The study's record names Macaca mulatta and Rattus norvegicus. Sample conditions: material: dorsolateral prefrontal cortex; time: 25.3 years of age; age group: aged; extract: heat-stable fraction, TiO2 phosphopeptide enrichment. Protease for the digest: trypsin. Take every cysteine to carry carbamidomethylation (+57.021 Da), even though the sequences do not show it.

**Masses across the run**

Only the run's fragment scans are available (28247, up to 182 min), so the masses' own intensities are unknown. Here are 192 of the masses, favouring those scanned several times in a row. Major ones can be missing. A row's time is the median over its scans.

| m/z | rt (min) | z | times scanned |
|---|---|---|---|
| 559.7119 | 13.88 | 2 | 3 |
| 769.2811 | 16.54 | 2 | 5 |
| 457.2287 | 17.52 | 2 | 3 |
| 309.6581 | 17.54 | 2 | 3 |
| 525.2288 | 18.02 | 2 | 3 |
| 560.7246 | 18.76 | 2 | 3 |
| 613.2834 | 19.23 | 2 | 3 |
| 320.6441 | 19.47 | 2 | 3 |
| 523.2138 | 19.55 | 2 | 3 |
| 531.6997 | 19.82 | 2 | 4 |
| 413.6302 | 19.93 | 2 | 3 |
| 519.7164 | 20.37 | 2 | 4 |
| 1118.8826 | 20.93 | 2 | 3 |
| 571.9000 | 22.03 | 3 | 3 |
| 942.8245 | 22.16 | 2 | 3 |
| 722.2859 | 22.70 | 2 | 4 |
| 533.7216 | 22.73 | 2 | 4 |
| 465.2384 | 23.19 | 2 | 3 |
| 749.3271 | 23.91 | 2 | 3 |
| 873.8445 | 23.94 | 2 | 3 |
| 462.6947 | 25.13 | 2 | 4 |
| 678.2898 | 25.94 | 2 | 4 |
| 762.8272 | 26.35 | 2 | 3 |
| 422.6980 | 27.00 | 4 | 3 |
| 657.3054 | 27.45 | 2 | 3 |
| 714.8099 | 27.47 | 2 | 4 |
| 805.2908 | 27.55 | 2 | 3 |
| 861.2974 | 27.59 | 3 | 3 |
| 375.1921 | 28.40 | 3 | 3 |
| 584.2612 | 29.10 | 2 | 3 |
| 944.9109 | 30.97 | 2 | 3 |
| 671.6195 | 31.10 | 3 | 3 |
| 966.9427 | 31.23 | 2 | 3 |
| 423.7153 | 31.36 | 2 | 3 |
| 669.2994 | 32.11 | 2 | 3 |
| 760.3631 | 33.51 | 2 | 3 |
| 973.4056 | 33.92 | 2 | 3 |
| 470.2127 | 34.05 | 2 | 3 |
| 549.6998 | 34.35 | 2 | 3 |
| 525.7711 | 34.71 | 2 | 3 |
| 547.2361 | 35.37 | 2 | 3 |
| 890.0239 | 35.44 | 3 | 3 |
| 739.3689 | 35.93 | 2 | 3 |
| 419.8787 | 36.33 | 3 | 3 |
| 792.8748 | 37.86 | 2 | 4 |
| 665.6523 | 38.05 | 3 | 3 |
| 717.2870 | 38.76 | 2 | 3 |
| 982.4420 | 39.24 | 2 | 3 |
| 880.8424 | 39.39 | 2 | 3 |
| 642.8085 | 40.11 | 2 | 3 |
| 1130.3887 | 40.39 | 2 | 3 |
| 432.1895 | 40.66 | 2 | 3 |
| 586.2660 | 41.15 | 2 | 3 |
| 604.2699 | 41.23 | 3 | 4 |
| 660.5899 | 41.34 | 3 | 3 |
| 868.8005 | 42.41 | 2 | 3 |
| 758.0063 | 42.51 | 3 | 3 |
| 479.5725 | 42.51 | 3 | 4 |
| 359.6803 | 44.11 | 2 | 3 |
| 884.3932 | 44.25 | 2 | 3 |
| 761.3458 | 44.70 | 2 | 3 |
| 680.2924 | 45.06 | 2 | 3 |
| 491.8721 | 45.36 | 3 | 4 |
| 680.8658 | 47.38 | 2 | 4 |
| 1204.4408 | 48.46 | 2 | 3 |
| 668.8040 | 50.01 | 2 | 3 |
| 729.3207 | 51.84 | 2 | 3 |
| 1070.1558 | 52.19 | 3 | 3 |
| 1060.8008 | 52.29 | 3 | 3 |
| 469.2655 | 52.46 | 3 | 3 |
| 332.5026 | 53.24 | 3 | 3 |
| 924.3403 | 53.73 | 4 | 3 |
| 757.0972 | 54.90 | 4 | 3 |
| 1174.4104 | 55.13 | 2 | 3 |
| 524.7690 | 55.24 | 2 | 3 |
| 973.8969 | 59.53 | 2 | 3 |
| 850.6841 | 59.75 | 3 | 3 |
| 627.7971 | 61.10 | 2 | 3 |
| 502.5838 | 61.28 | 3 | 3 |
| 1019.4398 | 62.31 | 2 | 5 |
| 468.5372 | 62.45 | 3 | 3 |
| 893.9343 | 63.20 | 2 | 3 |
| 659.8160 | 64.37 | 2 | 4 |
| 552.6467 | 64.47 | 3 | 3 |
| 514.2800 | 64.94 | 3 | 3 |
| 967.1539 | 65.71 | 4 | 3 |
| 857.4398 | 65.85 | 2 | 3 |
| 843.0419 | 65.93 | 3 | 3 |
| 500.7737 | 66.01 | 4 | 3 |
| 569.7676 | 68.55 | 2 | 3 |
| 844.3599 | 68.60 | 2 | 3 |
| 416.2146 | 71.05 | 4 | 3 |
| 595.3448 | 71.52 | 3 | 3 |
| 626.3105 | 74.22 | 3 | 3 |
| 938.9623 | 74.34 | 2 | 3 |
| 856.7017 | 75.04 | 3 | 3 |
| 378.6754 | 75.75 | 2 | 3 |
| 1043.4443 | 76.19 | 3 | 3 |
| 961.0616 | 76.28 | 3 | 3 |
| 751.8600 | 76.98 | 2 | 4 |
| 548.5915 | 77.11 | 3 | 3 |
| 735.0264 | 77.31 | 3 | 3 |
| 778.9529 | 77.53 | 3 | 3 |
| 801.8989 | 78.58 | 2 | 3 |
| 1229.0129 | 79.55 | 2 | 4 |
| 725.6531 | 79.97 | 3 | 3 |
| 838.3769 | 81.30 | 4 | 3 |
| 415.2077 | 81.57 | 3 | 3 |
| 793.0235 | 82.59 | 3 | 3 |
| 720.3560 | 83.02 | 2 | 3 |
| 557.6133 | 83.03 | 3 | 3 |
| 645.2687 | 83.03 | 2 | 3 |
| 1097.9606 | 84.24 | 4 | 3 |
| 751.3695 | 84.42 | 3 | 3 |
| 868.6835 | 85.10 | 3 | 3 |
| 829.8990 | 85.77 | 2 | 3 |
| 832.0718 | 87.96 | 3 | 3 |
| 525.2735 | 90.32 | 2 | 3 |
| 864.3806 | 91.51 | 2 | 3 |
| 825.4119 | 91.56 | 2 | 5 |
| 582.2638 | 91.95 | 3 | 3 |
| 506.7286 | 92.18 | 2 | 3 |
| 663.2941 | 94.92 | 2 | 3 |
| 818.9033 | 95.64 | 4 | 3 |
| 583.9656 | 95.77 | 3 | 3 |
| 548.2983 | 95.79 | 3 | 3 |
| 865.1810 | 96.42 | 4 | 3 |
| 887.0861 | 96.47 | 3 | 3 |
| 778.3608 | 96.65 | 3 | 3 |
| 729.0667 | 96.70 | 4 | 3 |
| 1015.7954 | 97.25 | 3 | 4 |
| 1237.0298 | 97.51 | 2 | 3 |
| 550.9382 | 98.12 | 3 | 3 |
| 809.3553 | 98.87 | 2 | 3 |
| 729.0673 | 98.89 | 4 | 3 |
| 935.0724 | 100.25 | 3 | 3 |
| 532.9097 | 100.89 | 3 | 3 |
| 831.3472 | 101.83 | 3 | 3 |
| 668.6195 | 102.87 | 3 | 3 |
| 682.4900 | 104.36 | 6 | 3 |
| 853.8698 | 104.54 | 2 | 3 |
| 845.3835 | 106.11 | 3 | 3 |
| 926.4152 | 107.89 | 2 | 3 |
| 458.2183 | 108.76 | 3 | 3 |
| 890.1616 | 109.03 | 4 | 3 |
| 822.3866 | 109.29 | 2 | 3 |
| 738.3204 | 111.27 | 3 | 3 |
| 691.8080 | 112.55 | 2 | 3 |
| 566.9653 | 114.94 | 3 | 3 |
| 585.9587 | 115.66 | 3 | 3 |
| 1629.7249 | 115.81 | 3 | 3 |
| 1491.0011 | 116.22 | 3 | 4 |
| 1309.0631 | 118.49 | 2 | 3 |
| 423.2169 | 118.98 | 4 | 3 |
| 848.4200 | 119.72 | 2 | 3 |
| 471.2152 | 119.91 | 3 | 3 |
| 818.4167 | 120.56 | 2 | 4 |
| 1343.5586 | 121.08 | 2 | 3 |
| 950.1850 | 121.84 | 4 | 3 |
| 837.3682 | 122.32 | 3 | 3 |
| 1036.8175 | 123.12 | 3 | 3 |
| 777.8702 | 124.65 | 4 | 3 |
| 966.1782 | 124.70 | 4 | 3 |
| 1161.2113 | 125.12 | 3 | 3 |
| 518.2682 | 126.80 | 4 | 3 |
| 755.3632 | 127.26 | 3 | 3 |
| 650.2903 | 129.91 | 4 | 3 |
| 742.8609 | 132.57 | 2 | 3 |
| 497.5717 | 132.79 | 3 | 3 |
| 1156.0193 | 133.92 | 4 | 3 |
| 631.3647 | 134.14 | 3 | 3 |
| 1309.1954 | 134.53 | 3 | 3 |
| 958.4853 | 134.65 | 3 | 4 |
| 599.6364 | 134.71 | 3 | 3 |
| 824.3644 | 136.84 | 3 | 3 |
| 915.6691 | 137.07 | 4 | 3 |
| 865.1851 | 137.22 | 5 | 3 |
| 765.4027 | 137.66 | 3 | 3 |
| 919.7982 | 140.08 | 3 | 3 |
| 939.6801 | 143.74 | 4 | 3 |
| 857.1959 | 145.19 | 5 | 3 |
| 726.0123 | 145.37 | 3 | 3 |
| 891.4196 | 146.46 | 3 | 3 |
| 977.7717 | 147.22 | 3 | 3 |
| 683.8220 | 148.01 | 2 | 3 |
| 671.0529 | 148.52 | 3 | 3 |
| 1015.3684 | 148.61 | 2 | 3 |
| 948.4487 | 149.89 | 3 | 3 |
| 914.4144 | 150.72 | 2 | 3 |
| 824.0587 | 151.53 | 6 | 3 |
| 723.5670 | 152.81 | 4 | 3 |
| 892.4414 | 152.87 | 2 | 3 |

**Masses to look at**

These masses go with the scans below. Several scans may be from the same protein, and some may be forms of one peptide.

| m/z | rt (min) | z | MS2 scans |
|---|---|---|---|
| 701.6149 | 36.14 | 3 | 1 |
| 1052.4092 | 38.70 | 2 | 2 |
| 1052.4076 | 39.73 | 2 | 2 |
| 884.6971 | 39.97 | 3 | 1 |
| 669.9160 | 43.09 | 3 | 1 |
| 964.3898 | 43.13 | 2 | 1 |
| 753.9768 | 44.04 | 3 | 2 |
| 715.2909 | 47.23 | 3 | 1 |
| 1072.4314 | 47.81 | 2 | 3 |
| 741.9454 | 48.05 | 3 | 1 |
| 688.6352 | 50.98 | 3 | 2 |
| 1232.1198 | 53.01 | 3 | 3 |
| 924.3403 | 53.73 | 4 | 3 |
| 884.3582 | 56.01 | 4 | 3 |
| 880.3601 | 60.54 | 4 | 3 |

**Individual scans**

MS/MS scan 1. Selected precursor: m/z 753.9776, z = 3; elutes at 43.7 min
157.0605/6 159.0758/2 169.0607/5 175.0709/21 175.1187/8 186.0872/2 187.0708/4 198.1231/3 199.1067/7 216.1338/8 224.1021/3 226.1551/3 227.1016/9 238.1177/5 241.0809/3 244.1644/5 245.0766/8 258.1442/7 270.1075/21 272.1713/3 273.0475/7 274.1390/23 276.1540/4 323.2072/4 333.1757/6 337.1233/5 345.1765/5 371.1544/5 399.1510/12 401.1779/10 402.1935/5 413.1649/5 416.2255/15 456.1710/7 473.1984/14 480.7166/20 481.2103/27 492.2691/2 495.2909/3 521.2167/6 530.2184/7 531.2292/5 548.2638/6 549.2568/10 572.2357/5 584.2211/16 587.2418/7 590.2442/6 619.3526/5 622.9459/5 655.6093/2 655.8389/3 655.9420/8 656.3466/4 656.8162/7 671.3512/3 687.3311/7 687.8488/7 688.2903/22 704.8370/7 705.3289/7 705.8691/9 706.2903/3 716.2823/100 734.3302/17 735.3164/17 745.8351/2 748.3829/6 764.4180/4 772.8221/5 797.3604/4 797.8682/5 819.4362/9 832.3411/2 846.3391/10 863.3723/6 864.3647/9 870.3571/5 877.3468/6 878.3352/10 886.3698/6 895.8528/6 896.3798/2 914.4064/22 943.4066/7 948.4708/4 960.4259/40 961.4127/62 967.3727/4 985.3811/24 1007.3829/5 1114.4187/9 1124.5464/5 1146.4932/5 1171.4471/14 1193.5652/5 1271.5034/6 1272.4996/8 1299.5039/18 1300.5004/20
Interpretation: REDEGEPGDEGQ(deam)PEGEGSQEK
Confidence: weak
Close rivals: REDEGEPGDEGQPEGEGSQ(deam)EK - weak; REDEGEPGDEGQPEGEGSQEK isolated at M+1 - very weak
From: Transcription elongation factor A like 5 (TCEAL5, F6XD25)
What each peak is (best match): 258.1442 (y2-18) | 270.1075 (internal PGD) | 276.1540 (y2) | 399.1510 (internal EPGD) | 401.1779 (b3) | 413.1649 (internal EGEP) | 456.1710 (internal PGDEG) | 480.7166 (y9^2+) | 530.2184 (b4) | 548.2638 (y5) | 587.2418 (b5) | 688.2903 (a6) | 716.2823 (b6) | 734.3302 (y7) | 772.8221 (y15^2+) | 846.3391 (y8-17) | 863.3723 (y8) | 870.3571 (b8) | 943.4066 (y9-17) | 960.4259 (y9) | 967.3727 (b9-18) | 985.3811 (b9) | 1114.4187 (b10) | 1146.4932 (y11) | 1171.4471 (b11) | 1272.4996 (a12) | 1300.5004 (b12)

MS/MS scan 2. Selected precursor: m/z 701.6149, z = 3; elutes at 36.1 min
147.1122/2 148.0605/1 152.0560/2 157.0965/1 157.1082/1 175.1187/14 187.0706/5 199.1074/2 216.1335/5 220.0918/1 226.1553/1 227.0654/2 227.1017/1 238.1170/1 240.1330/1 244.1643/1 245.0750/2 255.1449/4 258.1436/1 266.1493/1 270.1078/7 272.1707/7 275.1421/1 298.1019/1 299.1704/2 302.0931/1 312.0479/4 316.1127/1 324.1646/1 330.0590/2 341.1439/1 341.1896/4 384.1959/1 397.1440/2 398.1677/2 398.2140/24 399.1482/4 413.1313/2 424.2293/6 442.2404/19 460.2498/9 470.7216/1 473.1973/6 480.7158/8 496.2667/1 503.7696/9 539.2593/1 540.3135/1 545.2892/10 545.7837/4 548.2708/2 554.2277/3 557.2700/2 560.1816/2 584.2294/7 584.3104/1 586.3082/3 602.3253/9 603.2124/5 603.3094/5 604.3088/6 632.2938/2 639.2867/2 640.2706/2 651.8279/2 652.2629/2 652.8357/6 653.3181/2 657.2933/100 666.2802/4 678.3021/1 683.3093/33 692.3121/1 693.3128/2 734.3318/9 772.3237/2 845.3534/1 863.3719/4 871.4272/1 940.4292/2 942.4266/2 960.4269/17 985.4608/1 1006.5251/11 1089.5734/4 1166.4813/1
Interpretation: EDEGEPGDEGQPEGEGSQEK
Confidence: strong
From: Transcription elongation factor A like 5 (TCEAL5, F6XD25)
What each peak is: 147.1122 (y1) | 227.0654 (b2-18) | 245.0750 (b2) | 258.1436 (y2-18) | 413.1313 (b4-18) | 480.7158 (y9^2+) | 548.2708 (y5) | 560.1816 (b5) | 734.3318 (y7) | 772.3237 (y15^2+) | 845.3534 (y8-18) | 863.3719 (y8) | 942.4266 (y9-18) | 960.4269 (y9)

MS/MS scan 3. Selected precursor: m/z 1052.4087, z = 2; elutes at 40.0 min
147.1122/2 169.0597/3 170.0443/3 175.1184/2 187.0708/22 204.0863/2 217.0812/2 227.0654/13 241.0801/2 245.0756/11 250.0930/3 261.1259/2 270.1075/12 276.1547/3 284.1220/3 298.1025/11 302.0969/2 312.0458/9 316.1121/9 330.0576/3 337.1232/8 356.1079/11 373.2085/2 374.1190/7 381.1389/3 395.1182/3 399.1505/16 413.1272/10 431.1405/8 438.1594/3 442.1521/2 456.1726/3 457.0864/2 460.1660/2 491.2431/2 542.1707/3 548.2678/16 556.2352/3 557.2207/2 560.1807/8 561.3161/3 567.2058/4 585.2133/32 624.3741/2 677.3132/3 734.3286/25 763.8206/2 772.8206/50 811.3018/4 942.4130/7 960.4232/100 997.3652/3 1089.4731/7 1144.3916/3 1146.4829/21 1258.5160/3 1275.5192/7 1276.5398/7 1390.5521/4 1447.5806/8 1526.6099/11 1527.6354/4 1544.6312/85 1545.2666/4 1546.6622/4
Compared with scan 2, the neutral mass is about 0.98 Da heavier. The peaks in common include scan 2's b2, b5, y1, y5, y7 and y9. Moved by the same mass, divided by the ion's charge: that scan's y15^2+ to 772.8206.
Interpretation: EDEGEPGDEGQ(deam)PEGEGSQEK
Confidence: very strong
From: Transcription elongation factor A like 5 (TCEAL5, F6XD25)
What each peak is: 147.1122 (y1) | 169.0597 (internal EG-18) | 187.0708 (internal EG) | 217.0812 (a2) | 227.0654 (b2-18) | 245.0756 (b2) | 270.1075 (internal PGD) | 276.1547 (y2) | 284.1220 (internal GEP) | 298.1025 (internal EGE-18) | 302.0969 (internal DEG) | 316.1121 (internal EGE) | 356.1079 (b3-18) | 374.1190 (b3) | 399.1505 (internal EPGD) | 413.1272 (b4-18) | 431.1405 (b4) | 456.1726 (internal PGDEG) | 491.2431 (y4) | 542.1707 (b5-18) | 548.2678 (y5) | 557.2207 (internal PEGEGS) | 560.1807 (b5) | 585.2133 (internal PGDEGQ(deam)) | 677.3132 (y6) | 734.3286 (y7) | 763.8206 (y15-18^2+) | 772.8206 (y15^2+) | 942.4130 (y9-18) | 960.4232 (y9) | 1089.4731 (y10) | 1144.3916 (b11) | 1146.4829 (y11) | 1258.5160 (y12-17) | 1275.5192 (y12) | 1390.5521 (y13) | 1447.5806 (y14) | 1526.6099 (y15-18) | 1544.6312 (y15)

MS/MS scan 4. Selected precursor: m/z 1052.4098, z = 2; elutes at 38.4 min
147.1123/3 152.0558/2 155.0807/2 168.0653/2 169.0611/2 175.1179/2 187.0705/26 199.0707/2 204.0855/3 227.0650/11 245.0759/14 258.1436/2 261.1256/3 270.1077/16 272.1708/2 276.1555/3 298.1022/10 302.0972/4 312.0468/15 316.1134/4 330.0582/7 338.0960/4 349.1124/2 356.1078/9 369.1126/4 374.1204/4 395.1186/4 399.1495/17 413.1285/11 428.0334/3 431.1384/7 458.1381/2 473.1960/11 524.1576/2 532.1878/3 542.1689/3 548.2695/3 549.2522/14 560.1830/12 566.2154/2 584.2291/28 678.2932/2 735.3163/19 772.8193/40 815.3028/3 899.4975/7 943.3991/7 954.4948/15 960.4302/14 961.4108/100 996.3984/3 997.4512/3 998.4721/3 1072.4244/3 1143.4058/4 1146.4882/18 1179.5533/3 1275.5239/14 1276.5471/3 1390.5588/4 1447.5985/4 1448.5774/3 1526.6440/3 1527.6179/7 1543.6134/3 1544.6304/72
The same precursor as scan 3, but 2 min earlier. A modification may sit on another residue here, which would move the fragments between the two sites. Shared peaks include scan 3's b5, y1, y2, y11, y12, y13, y15 and y15^2+.
Interpretation: EDEGEPGDEGQPEGEGSQ(deam)EK
Confidence: strong
From: Transcription elongation factor A like 5 (TCEAL5, F6XD25)
What each peak is: 147.1123 (y1) | 155.0807 (internal PG) | 169.0611 (internal EG-18) | 187.0705 (internal EG) | 227.0650 (b2-18) | 245.0759 (b2) | 258.1436 (y2-18) | 270.1077 (internal PGD) | 276.1555 (y2) | 298.1022 (internal EGE-18) | 302.0972 (internal DEG) | 316.1134 (internal EGE) | 356.1078 (b3-18) | 374.1204 (b3) | 399.1495 (internal EPGD) | 413.1285 (b4-18) | 431.1384 (b4) | 532.1878 (a5) | 542.1689 (b5-18) | 549.2522 (y5) | 560.1830 (b5) | 584.2291 (internal PGDEGQ) | 678.2932 (y6) | 735.3163 (y7) | 772.8193 (y15^2+) | 943.3991 (y9-18) | 961.4108 (y9) | 1143.4058 (b11) | 1146.4882 (y11) | 1275.5239 (y12) | 1390.5588 (y13) | 1527.6179 (y15-17) | 1544.6304 (y15)

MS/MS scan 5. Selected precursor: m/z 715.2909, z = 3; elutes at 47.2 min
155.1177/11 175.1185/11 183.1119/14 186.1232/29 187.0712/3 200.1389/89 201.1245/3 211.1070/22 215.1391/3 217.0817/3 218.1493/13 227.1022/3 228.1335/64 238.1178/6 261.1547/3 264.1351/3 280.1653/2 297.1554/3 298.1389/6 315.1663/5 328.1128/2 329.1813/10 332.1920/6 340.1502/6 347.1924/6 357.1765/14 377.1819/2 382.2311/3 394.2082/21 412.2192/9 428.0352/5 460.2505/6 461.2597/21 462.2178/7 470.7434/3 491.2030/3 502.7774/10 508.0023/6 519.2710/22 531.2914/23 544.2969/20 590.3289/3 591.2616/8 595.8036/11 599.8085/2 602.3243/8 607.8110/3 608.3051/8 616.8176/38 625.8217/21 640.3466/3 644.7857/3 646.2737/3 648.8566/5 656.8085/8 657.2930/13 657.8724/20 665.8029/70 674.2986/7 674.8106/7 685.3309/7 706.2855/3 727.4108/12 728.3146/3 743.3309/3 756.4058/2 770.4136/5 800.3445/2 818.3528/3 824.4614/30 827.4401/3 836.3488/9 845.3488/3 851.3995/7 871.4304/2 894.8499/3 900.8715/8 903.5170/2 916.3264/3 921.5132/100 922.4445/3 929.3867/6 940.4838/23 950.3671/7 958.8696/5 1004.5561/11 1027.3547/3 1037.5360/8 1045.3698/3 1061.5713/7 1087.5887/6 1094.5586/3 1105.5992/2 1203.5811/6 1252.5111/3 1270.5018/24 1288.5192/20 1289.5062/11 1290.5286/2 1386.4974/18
Interpretation: NLESEGKPEDEGST(ph)EDEAK
Confidence: weak
Close rivals: NLESEGKPEDEGS(ph)TEDEAK - weak
The peaks do not settle the modification site.
From: Transcription elongation factor A like 5 (TCEAL5, F6XD25)
What each peak is (best match): 200.1389 (a2) | 201.1245 (y2-17) | 211.1070 (b2-17) | 218.1493 (y2) | 228.1335 (b2) | 297.1554 (internal EGK-18) | 315.1663 (internal EGK) | 329.1813 (a3) | 340.1502 (b3-17) | 347.1924 (y3) | 357.1765 (b3) | 412.2192 (internal EGKP) | 462.2178 (y4) | 591.2616 (y5) | 674.2986 (y6-98) | 728.3146 (b14-98^2+) | 818.3528 (y8-98) | 845.3488 (y16-98^2+) | 916.3264 (y8) | 958.8696 (y17^2+) | 1027.3547 (y9-18) | 1045.3698 (y9) | 1288.5192 (y12-98) | 1386.4974 (y12)

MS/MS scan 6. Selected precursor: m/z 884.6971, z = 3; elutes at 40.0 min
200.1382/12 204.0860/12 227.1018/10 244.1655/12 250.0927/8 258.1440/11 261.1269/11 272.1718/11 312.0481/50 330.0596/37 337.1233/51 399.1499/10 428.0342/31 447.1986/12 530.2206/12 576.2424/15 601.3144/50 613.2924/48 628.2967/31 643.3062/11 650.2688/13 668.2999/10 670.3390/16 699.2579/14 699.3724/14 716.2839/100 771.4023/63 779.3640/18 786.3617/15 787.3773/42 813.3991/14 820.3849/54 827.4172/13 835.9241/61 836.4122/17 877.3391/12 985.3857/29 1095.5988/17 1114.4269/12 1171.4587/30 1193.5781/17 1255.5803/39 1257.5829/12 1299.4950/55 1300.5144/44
Interpretation: REDEGEPGDEGQPEGEGS(ph)QEKQGK
Confidence: strong
From: Transcription elongation factor A like 5 (TCEAL5, F6XD25)
What each peak is: 399.1499 (internal EPGD) | 530.2206 (b4) | 628.2967 (y12-98^2+) | 699.2579 (b6-17) | 699.3724 (y6-18) | 716.2839 (b6) | 985.3857 (b9) | 1114.4269 (b10) | 1171.4587 (b11) | 1255.5803 (y12-98)

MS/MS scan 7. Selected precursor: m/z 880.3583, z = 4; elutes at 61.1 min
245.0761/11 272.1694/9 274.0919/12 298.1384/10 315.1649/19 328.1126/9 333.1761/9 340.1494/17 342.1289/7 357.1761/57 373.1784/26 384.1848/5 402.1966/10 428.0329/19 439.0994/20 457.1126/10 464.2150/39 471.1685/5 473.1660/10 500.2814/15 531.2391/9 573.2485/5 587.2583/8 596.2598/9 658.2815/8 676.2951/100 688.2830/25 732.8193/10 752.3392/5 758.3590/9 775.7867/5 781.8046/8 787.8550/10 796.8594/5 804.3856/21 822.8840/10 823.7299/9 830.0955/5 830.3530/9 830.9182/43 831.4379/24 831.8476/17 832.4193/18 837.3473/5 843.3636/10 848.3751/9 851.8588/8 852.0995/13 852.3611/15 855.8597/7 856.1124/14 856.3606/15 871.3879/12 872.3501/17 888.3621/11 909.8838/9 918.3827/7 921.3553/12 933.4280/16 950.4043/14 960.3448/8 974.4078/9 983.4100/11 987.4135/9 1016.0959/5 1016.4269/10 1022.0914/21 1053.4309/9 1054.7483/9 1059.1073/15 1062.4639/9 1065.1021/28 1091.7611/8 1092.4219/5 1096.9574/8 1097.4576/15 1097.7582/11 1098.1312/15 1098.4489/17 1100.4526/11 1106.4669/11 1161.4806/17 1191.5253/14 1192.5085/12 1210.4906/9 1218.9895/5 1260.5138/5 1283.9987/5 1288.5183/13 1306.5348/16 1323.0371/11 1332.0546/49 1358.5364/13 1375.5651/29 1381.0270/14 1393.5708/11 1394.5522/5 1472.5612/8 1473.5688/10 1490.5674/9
Interpretation: NLESEGKPEDEGSTEDEAKS(ph)DEEEKPDMEGK
Confidence: strong
From: Transcription elongation factor A like 5 (TCEAL5, F6XD25)
What each peak is: 245.0761 (internal ED) | 315.1649 (y3-18) | 333.1761 (y3) | 340.1494 (b3-17) | 342.1289 (internal PED) | 357.1761 (b3) | 402.1966 (internal SEGK) | 464.2150 (y4) | 471.1685 (internal PEDE) | 473.1660 (internal PDME) | 573.2485 (b5) | 587.2583 (y10-18^2+) | 596.2598 (y10^2+) | 658.2815 (y6-18) | 676.2951 (y6) | 688.2830 (y12-98^2+) | 752.3392 (y13-98^2+) | 758.3590 (b7) | 787.8550 (y14-98^2+) | 804.3856 (y7) | 852.3611 (y15-98^2+) | 855.8597 (prec-98^4+) | 856.1124 (prec-98^4+ isotope) | 856.3606 (prec-98^4+ 2nd isotope) | 909.8838 (y16-98^2+) | 933.4280 (y8) | 974.4078 (y17-98^2+) | 1054.7483 (y28^3+) | 1062.4639 (y9) | 1096.9574 (y20-98^2+) | 1097.4576 (y20-98^2+ isotope) | 1097.7582 (y29^3+) | 1161.4806 (y21-98^2+) | 1191.5253 (y10) | 1218.9895 (y22-98^2+) | 1288.5183 (y11-18) | 1306.5348 (y11) | 1332.0546 (y24-98^2+) | 1375.5651 (y12-98) | 1381.0270 (y24^2+) | 1473.5688 (y26^2+)

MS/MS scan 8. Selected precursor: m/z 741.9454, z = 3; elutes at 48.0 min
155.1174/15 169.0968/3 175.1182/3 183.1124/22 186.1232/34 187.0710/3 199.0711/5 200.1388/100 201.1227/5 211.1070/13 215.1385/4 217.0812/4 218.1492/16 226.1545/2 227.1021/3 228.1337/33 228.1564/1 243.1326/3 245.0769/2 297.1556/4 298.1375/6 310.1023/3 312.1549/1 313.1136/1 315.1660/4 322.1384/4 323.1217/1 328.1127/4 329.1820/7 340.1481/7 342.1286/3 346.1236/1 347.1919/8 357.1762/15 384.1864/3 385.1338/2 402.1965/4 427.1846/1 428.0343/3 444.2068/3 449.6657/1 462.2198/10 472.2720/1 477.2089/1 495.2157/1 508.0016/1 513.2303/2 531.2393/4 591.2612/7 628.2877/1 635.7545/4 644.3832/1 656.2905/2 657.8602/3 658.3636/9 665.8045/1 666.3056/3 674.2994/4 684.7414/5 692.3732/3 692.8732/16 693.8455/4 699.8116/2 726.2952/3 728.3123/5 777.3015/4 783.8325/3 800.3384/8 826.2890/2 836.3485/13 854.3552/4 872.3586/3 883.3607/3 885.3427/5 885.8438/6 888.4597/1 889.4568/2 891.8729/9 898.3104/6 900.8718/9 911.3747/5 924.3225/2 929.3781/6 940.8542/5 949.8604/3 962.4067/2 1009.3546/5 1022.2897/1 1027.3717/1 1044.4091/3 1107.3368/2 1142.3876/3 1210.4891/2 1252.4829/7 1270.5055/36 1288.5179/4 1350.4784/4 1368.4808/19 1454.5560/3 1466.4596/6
Interpretation: NLESEGKPEDEGS(ph)T(ph)EDEAK
Confidence: very strong
From: Transcription elongation factor A like 5 (TCEAL5, F6XD25)
What each peak is: 186.1232 (internal GK) | 187.0710 (internal EG) | 199.0711 (internal ES-18) | 200.1388 (a2) | 201.1227 (y2-17) | 211.1070 (b2-17) | 215.1385 (internal LE-28) | 217.0812 (internal ES) | 218.1492 (y2) | 226.1545 (internal KP) | 227.1021 (internal PE) | 228.1337 (b2) | 243.1326 (internal LE) | 245.0769 (internal ED) | 297.1556 (internal EGK-18) | 315.1660 (internal EGK) | 328.1127 (internal ESE-18) | 329.1820 (a3) | 340.1481 (b3-17) | 342.1286 (internal PED) | 346.1236 (internal ESE) | 347.1919 (y3) | 357.1762 (b3) | 402.1965 (internal SEGK) | 427.1846 (b4-17) | 444.2068 (b4) | 449.6657 (y8-98^2+) | 462.2198 (y4) | 591.2612 (y5) | 674.2994 (y6-98) | 684.7414 (y12-98^2+) | 777.3015 (y14-98^2+) | 826.2890 (y14^2+) | 885.3427 (y16-98^2+) | 885.8438 (y16-98^2+ isotope) | 898.3104 (y8-98) | 949.8604 (y17-98^2+) | 1142.3876 (y10-98) | 1368.4808 (y12-98) | 1466.4596 (y12)

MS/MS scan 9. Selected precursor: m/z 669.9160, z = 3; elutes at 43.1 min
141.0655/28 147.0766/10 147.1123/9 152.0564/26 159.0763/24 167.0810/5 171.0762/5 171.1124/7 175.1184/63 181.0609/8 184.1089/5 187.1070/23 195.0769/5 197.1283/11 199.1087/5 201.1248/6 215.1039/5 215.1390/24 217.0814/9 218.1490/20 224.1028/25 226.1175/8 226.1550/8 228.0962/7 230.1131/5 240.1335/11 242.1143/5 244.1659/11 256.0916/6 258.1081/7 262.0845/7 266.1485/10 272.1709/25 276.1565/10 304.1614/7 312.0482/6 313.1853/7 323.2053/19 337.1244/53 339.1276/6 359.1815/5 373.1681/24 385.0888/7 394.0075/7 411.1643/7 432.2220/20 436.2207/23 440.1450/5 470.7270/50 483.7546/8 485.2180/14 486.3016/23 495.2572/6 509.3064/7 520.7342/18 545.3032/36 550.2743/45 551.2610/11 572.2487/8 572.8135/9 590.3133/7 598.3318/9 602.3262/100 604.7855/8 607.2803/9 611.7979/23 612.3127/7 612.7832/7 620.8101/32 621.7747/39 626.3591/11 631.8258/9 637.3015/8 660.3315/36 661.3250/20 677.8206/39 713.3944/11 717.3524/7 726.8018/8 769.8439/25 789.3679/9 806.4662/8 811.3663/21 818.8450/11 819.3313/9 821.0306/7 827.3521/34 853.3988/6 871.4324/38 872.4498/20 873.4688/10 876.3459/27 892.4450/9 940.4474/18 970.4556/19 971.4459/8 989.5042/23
Interpretation: GTDDS(ph)PRDS(ph)QEDLQER
Confidence: very strong
From: Transcription elongation factor A like 5 (TCEAL5, F6XD25)
What each peak is: 141.0655 (b2-18) | 159.0763 (b2) | 175.1184 (y1) | 256.0916 (b3-18) | 304.1614 (y2) | 432.2220 (y3) | 545.3032 (y4) | 660.3315 (y5) | 677.8206 (y11-98^2+) | 726.8018 (y11^2+) | 789.3679 (y6) | 876.3459 (y14-98^2+)

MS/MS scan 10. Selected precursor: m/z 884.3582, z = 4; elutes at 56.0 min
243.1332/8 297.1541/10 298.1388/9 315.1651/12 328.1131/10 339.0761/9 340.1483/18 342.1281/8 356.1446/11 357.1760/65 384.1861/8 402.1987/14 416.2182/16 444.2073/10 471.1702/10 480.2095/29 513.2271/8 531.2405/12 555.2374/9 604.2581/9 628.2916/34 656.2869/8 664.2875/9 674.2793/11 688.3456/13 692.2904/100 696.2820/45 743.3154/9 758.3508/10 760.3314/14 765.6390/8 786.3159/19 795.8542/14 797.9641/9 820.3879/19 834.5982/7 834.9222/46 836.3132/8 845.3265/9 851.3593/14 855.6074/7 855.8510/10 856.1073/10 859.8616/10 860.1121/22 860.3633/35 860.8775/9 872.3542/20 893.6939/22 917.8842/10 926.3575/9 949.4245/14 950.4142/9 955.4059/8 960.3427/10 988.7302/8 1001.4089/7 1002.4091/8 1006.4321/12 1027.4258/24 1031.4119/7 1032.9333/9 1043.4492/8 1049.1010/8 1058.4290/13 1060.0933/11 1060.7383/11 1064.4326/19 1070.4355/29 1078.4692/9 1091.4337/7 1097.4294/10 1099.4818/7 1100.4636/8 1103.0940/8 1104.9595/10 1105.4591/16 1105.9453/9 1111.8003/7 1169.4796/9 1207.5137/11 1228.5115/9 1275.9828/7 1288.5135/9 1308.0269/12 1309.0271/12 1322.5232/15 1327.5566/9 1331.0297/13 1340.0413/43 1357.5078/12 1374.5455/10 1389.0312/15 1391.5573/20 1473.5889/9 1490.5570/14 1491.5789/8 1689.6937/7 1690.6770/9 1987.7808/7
Relative to scan 7, this peptide measures about 16.00 Da heavier. The peaks in common include scan 7's b3. Shifted by that mass: that scan's y4 to 480.2095, y6 to 692.2904, y7 to 820.3879, y8 to 949.4245, y9 to 1078.4692.
Interpretation: NLESEGKPEDEGSTEDEAKS(ph)DEEEKPDM(ox)EGK
Confidence: very strong
From: Transcription elongation factor A like 5 (TCEAL5, F6XD25)
What each peak is: 243.1332 (internal LE) | 315.1651 (y3-18) | 340.1483 (b3-17) | 342.1281 (internal PED) | 357.1760 (b3) | 402.1987 (internal SEGK) | 444.2073 (b4) | 471.1702 (internal PEDE) | 480.2095 (y4) | 531.2405 (y5-64) | 555.2374 (b5-18) | 604.2581 (y10^2+) | 628.2916 (y6-64) | 674.2793 (y6-18) | 692.2904 (y6) | 696.2820 (y12-98^2+) | 760.3314 (y13-98^2+) | 795.8542 (y14-98^2+) | 820.3879 (y7) | 836.3132 (y14-17^2+) | 855.8510 (y30^4+) | 856.1073 (y30^4+ isotope) | 859.8616 (prec-98^4+) | 860.1121 (prec-98^4+ isotope) | 860.3633 (y15-98^2+) | 917.8842 (y16-98^2+) | 926.3575 (y24^3+) | 949.4245 (y8) | 1031.4119 (y17^2+) | 1032.9333 (y18-98^2+) | 1060.0933 (y28^3+) | 1078.4692 (y9) | 1099.4818 (b10) | 1103.0940 (y29^3+) | 1104.9595 (y20-98^2+) | 1105.4591 (y20-98^2+ isotope) | 1169.4796 (y21-98^2+) | 1207.5137 (y10) | 1228.5115 (b11) | 1275.9828 (y22^2+) | 1309.0271 (b24-98^2+) | 1322.5232 (y11) | 1340.0413 (y24-98^2+) | 1389.0312 (y24^2+) | 1391.5573 (y12-98)

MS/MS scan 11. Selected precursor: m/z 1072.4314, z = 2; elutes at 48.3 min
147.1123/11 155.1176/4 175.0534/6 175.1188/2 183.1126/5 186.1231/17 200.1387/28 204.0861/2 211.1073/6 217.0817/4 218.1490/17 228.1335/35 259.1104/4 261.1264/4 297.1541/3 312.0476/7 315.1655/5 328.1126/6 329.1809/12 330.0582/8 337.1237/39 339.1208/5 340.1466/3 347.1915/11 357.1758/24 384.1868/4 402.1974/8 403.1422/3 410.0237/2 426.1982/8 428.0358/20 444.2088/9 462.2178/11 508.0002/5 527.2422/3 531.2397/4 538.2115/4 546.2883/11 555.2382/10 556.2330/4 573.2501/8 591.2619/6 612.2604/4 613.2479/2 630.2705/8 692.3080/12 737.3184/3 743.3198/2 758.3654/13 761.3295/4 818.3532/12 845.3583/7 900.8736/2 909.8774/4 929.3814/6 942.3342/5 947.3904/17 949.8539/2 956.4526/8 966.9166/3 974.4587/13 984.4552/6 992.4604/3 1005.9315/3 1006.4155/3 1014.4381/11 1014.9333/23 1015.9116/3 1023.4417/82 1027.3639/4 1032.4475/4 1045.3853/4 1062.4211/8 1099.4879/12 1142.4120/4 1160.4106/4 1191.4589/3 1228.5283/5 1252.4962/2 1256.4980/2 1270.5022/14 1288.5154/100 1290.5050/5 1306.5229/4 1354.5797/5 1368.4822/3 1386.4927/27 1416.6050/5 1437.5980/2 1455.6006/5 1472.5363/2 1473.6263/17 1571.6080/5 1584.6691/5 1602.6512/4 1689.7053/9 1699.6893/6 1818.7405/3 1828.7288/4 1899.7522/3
Compared with scan 8, this peptide measures about 79.97 Da lighter. Recurring here: that scan's b2, b3, b4, y2, y3, y4 and y5. Moved by the same mass: scan 8's y12 to 1386.4927.
Interpretation: NLESEGKPEDEGS(ph)TEDEAK
Confidence: very strong
From: Transcription elongation factor A like 5 (TCEAL5, F6XD25)
What each peak is: 147.1123 (y1) | 186.1231 (internal GK) | 200.1387 (a2) | 211.1073 (b2-17) | 217.0817 (internal ES) | 218.1490 (y2) | 228.1335 (b2) | 297.1541 (internal EGK-18) | 315.1655 (internal EGK) | 329.1809 (a3) | 340.1466 (b3-17) | 347.1915 (y3) | 357.1758 (b3) | 402.1974 (internal SEGK) | 403.1422 (internal ESEG) | 426.1982 (b4-18) | 444.2088 (b4) | 462.2178 (y4) | 555.2382 (b5-18) | 573.2501 (b5) | 591.2619 (y5) | 612.2604 (b6-18) | 613.2479 (b6-17) | 630.2705 (b6) | 692.3080 (y6) | 737.3184 (y14-98^2+) | 758.3654 (b7) | 761.3295 (y7-98) | 818.3532 (y8-98) | 845.3583 (y16-98^2+) | 909.8774 (y17-98^2+) | 947.3904 (y9-98) | 949.8539 (y17-18^2+) | 984.4552 (b9) | 1023.4417 (prec-98^2+) | 1027.3639 (y9-18) | 1062.4211 (y10-98) | 1099.4879 (b10) | 1191.4589 (y11-98) | 1228.5283 (b11) | 1288.5154 (y12-98) | 1354.5797 (b13-98) | 1368.4822 (y12-18) | 1386.4927 (y12) | 1416.6050 (y13-98) | 1473.6263 (y14-98) | 1571.6080 (y14) | 1584.6691 (b15-98) | 1689.7053 (y16-98) | 1699.6893 (b16-98) | 1818.7405 (y17-98) | 1828.7288 (b17-98) | 1899.7522 (b18-98)

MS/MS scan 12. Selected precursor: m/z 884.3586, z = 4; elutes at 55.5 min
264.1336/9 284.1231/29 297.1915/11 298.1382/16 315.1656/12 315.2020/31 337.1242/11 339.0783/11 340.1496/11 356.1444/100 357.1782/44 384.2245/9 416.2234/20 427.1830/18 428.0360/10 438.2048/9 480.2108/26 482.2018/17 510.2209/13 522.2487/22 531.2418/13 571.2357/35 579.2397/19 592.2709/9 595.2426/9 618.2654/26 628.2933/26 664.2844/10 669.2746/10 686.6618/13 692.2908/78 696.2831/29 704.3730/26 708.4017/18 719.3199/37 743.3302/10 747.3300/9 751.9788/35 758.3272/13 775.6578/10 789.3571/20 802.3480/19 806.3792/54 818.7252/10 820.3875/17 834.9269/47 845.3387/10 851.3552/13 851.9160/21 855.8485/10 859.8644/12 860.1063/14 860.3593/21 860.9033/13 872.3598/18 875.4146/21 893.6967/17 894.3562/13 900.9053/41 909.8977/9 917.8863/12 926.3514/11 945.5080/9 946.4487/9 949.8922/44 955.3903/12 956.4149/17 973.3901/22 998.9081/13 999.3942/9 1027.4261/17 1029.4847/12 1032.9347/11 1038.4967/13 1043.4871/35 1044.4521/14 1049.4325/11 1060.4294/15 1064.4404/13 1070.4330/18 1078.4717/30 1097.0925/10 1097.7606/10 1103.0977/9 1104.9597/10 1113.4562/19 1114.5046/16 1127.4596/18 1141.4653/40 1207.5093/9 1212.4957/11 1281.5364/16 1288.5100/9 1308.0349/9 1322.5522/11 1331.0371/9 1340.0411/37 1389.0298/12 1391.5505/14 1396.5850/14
Same precursor as scan 10. The peaks in common include scan 10's y7, y9, y10, y11, y24^2+, y24^3+, y29^3+ and y30^4+.
Interpretation: NLESEGKPEDEGSTEDEAKS(ph)DEEEKPDM(ox)EGK
Confidence: very strong
From: Transcription elongation factor A like 5 (TCEAL5, F6XD25)
What each peak is: 315.1656 (y3-18) | 340.1496 (b3-17) | 357.1782 (b3) | 427.1830 (b4-17) | 480.2108 (y4) | 531.2418 (y5-64) | 595.2426 (y5) | 628.2933 (y6-64) | 692.2908 (y6) | 696.2831 (y12-98^2+) | 820.3875 (y7) | 855.8485 (y30^4+) | 859.8644 (prec-98^4+) | 860.3593 (y15-98^2+) | 917.8863 (y16-98^2+) | 926.3514 (y24^3+) | 1032.9347 (y18-98^2+) | 1078.4717 (y9) | 1103.0977 (y29^3+) | 1104.9597 (y20-98^2+) | 1207.5093 (y10) | 1322.5522 (y11) | 1340.0411 (y24-98^2+) | 1389.0298 (y24^2+) | 1391.5505 (y12-98)

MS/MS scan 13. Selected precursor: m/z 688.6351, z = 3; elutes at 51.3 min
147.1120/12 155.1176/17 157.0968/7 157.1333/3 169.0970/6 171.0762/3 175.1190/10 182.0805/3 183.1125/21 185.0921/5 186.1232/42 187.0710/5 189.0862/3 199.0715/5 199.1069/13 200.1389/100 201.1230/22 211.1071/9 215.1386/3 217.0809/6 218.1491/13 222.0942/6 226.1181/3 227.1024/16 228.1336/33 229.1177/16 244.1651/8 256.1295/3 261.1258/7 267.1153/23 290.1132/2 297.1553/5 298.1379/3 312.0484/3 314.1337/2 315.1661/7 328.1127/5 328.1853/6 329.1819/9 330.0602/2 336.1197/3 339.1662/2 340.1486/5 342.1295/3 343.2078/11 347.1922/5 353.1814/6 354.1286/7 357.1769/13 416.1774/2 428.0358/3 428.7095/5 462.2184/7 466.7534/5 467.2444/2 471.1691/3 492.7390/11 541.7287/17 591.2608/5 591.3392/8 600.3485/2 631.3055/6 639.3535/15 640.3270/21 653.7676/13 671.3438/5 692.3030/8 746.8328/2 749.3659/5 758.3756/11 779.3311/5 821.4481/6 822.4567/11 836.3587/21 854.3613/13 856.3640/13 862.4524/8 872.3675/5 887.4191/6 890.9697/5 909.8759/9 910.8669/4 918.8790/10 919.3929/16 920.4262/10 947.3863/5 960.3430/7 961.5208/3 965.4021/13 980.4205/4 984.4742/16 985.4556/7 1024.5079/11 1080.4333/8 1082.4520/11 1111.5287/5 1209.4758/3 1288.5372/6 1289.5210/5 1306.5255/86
Against scan 11, this peptide measures about 79.96 Da lighter. Shared peaks include that scan's b7, b9, y1, y2, y3, y4, y5 and y6. Moved by the same mass: that scan's y12 to 1306.5255.
Interpretation: NLESEGKPEDEGSTEDEAK
Confidence: very strong
From: Transcription elongation factor A like 5 (TCEAL5, F6XD25)
What each peak is: 147.1120 (y1) | 171.0762 (internal ST-18) | 186.1232 (internal GK) | 187.0710 (internal EG) | 189.0862 (internal ST) | 199.0715 (internal ES-18) | 199.1069 (internal PE-28) | 200.1389 (a2) | 201.1230 (y2-17) | 211.1071 (b2-17) | 217.0809 (internal ES) | 218.1491 (y2) | 227.1024 (internal PE) | 228.1336 (b2) | 297.1553 (internal EGK-18) | 315.1661 (internal EGK) | 329.1819 (a3) | 339.1662 (b3-18) | 340.1486 (b3-17) | 342.1295 (internal PED) | 347.1922 (y3) | 357.1769 (b3) | 462.2184 (y4) | 471.1691 (internal PEDE) | 492.7390 (b9^2+) | 541.7287 (b10-17^2+) | 591.2608 (y5) | 653.7676 (y12^2+) | 692.3030 (y6) | 758.3756 (b7) | 779.3311 (y7) | 836.3587 (y8) | 854.3613 (y16^2+) | 909.8759 (y17-18^2+) | 918.8790 (y17^2+) | 947.3863 (y9-18) | 965.4021 (y9) | 984.4742 (b9) | 1080.4333 (y10) | 1082.4520 (b10-17) | 1209.4758 (y11) | 1306.5255 (y12)

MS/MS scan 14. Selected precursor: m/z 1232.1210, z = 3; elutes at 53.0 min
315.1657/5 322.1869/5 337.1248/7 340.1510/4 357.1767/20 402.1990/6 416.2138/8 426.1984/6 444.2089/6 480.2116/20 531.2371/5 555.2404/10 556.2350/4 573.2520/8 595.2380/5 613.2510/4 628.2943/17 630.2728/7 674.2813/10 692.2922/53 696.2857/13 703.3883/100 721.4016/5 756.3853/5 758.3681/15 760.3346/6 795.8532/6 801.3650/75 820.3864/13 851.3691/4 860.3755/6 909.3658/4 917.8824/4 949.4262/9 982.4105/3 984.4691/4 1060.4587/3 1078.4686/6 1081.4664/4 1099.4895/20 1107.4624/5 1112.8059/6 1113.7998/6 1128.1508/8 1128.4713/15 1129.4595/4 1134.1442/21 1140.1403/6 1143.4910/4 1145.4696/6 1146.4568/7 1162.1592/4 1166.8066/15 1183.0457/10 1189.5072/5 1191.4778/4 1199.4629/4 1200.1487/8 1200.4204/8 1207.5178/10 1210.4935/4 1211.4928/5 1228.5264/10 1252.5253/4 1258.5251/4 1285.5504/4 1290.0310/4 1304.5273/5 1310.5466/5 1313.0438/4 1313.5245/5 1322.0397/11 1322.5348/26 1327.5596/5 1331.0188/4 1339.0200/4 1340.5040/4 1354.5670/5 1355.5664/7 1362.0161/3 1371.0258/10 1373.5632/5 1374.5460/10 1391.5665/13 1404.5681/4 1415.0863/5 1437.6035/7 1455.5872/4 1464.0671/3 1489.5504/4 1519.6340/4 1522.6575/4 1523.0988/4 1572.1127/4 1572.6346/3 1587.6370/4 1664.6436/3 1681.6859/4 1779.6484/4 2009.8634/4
Against scan 12, this peptide measures about 159.94 Da heavier. Shared peaks include scan 12's b3, y4, y5, y6, y7, y9, y10 and y11.
Interpretation: NLESEGKPEDEGS(ph)T(ph)EDEAKS(ph)DEEEKPDM(ox)EGK
Confidence: very strong
From: Transcription elongation factor A like 5 (TCEAL5, F6XD25)
What each peak is: 315.1657 (y3-18) | 340.1510 (b3-17) | 357.1767 (b3) | 402.1990 (internal SEGK) | 416.2138 (a4) | 426.1984 (b4-18) | 444.2089 (b4) | 480.2116 (y4) | 531.2371 (y5-64) | 555.2404 (b5-18) | 573.2520 (b5) | 595.2380 (y5) | 613.2510 (b6-17) | 628.2943 (y6-64) | 630.2728 (b6) | 674.2813 (y6-18) | 692.2922 (y6) | 696.2857 (y12-98^2+) | 756.3853 (y7-64) | 758.3681 (b7) | 760.3346 (y13-98^2+) | 795.8532 (y14-98^2+) | 820.3864 (y7) | 860.3755 (y15-98^2+) | 909.3658 (y15^2+) | 917.8824 (y16-98^2+) | 949.4262 (y8) | 982.4105 (y17-98^2+) | 984.4691 (b9) | 1060.4587 (y9-18) | 1078.4686 (y9) | 1099.4895 (b10) | 1189.5072 (y10-18) | 1199.4629 (prec-98^3+) | 1207.5178 (y10) | 1211.4928 (b11-17) | 1228.5264 (b11) | 1285.5504 (b12) | 1304.5273 (y11-18) | 1322.5348 (y11) | 1354.5670 (b13-98) | 1355.5664 (b13-98 isotope) | 1391.5665 (y12-98) | 1489.5504 (y12) | 1664.6436 (b15-98) | 1779.6484 (b16-98)

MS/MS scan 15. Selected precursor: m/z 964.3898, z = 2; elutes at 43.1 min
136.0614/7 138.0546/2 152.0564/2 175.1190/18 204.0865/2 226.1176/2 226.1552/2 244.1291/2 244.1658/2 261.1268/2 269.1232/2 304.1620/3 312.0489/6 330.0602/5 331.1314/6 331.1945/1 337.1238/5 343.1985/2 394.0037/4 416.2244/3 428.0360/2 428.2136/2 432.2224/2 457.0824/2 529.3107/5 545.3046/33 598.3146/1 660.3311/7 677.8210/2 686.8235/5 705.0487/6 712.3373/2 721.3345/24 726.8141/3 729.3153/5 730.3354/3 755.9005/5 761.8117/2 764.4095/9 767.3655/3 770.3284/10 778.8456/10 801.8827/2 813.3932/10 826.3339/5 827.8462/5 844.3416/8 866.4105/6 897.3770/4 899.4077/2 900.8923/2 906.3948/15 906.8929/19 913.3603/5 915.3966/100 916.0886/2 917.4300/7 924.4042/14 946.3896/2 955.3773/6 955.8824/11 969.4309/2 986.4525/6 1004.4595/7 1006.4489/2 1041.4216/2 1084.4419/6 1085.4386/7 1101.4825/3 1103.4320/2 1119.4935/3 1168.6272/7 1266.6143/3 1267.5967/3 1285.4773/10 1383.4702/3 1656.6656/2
Relative to scan 9, this peptide measures about 79.96 Da lighter. Shared peaks include scan 9's y1, y2, y3, y4, y5 and y11^2+.
Interpretation: GTDDSPRDS(ph)QEDLQER
Confidence: strong
Close rivals: GTDDS(ph)PRDSQEDLQER - very weak
The peaks do not settle the modification site.
From: Transcription elongation factor A like 5 (TCEAL5, F6XD25)
What each peak is (best match): 175.1190 (y1) | 304.1620 (y2) | 432.2224 (y3) | 545.3046 (y4) | 660.3311 (y5) | 677.8210 (y11-98^2+) | 721.3345 (y12-98^2+) | 726.8141 (y11^2+) | 729.3153 (b7) | 761.8117 (y12-17^2+) | 770.3284 (y12^2+) | 778.8456 (y13-98^2+) | 826.3339 (b8-18) | 827.8462 (y13^2+) | 844.3416 (b8) | 899.4077 (y7-18) | 913.3603 (b9-98) | 915.3966 (prec-98^2+) | 917.4300 (y7) | 955.3773 (prec-18^2+) | 955.8824 (prec-17^2+) | 986.4525 (y8-98) | 1041.4216 (b10-98) | 1084.4419 (y8) | 1085.4386 (y8 isotope) | 1101.4825 (y9-98) | 1285.4773 (b12-98) | 1383.4702 (b12)

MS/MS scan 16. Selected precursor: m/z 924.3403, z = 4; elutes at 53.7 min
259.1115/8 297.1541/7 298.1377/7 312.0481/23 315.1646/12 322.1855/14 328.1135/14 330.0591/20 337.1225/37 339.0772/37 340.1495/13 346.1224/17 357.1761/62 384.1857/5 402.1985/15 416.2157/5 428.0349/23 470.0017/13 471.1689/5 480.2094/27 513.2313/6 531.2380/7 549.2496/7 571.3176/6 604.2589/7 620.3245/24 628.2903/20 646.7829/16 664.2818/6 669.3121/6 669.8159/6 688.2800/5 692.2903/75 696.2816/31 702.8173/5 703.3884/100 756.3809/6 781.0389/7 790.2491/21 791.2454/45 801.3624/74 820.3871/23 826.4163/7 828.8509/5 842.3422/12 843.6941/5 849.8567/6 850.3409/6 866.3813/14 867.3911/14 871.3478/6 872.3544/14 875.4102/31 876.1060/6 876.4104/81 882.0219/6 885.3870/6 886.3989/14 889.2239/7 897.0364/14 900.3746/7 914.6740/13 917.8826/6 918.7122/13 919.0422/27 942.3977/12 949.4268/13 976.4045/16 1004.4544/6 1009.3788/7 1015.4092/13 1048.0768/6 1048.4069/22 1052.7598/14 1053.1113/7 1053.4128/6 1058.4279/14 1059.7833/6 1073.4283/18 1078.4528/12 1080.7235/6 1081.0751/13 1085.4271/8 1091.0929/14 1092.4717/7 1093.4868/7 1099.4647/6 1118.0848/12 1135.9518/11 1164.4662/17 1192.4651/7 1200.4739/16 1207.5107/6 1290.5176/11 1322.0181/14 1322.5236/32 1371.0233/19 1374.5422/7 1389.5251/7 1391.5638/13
Interpretation: NLESEGKPEDEGS(ph)T(ph)EDEAKS(ph)DEEEKPDM(ox)EGK
Confidence: weak
Close rivals: NLES(ph)EGKPEDEGS(ph)TEDEAKS(ph)DEEEKPDM(ox)EGK - very weak; NLES(ph)EGKPEDEGST(ph)EDEAKS(ph)DEEEKPDM(ox)EGK - very weak
The peaks do not settle the modification site.
From: Transcription elongation factor A like 5 (TCEAL5, F6XD25)
What each peak is (best match): 315.1646 (y3-18) | 328.1135 (internal ESE-18) | 340.1495 (b3-17) | 346.1224 (internal ESE) | 357.1761 (b3) | 402.1985 (internal SEGK) | 416.2157 (y4-64) | 471.1689 (internal PEDE) | 480.2094 (y4) | 531.2380 (y5-64) | 604.2589 (y10^2+) | 628.2903 (y6-64) | 692.2903 (y6) | 696.2816 (y12-98^2+) | 756.3809 (y7-64) | 820.3871 (y7) | 917.8826 (y16-98^2+) | 949.4268 (y8) | 1207.5107 (y10) | 1391.5638 (y12-98)

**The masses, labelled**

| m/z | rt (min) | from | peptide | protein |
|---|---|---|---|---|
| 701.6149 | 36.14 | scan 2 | EDEGEPGDEGQPEGEGSQEK | TCEAL5 |
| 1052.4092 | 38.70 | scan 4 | EDEGEPGDEGQPEGEGSQ(deam)EK | TCEAL5 |
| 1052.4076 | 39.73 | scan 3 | EDEGEPGDEGQ(deam)PEGEGSQEK | TCEAL5 |
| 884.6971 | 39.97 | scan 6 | REDEGEPGDEGQPEGEGS(ph)QEKQGK | TCEAL5 |
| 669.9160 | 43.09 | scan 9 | GTDDS(ph)PRDS(ph)QEDLQER | TCEAL5 |
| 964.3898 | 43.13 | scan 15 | GTDDSPRDS(ph)QEDLQER (site uncertain) | TCEAL5 |
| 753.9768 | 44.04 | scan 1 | REDEGEPGDEGQ(deam)PEGEGSQEK (modification uncertain) | TCEAL5 |
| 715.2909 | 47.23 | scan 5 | NLESEGKPEDEGST(ph)EDEAK (site uncertain) | TCEAL5 |
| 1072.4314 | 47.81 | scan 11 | NLESEGKPEDEGS(ph)TEDEAK | TCEAL5 |
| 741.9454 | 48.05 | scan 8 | NLESEGKPEDEGS(ph)T(ph)EDEAK | TCEAL5 |
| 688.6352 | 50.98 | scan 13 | NLESEGKPEDEGSTEDEAK | TCEAL5 |
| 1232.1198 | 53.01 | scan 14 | NLESEGKPEDEGS(ph)T(ph)EDEAKS(ph)DEEEKPDM(ox)EGK | TCEAL5 |
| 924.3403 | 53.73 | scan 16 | NLESEGKPEDEGS(ph)T(ph)EDEAKS(ph)DEEEKPDM(ox)EGK (site uncertain) | TCEAL5 |
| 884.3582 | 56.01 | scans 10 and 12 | NLESEGKPEDEGSTEDEAKS(ph)DEEEKPDM(ox)EGK | TCEAL5 |
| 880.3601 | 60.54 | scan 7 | NLESEGKPEDEGSTEDEAKS(ph)DEEEKPDMEGK | TCEAL5 |

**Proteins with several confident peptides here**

- Scans 1, 2, 3, 4, 5, 6, 7, 8, 9, 10, 11, 12, 13, 14, 15 and 16: 6 peptides of Transcription elongation factor A like 5 (TCEAL5, F6XD25). These scans cover residues 17-47, 54-77 and 123-138 of its 206 residues.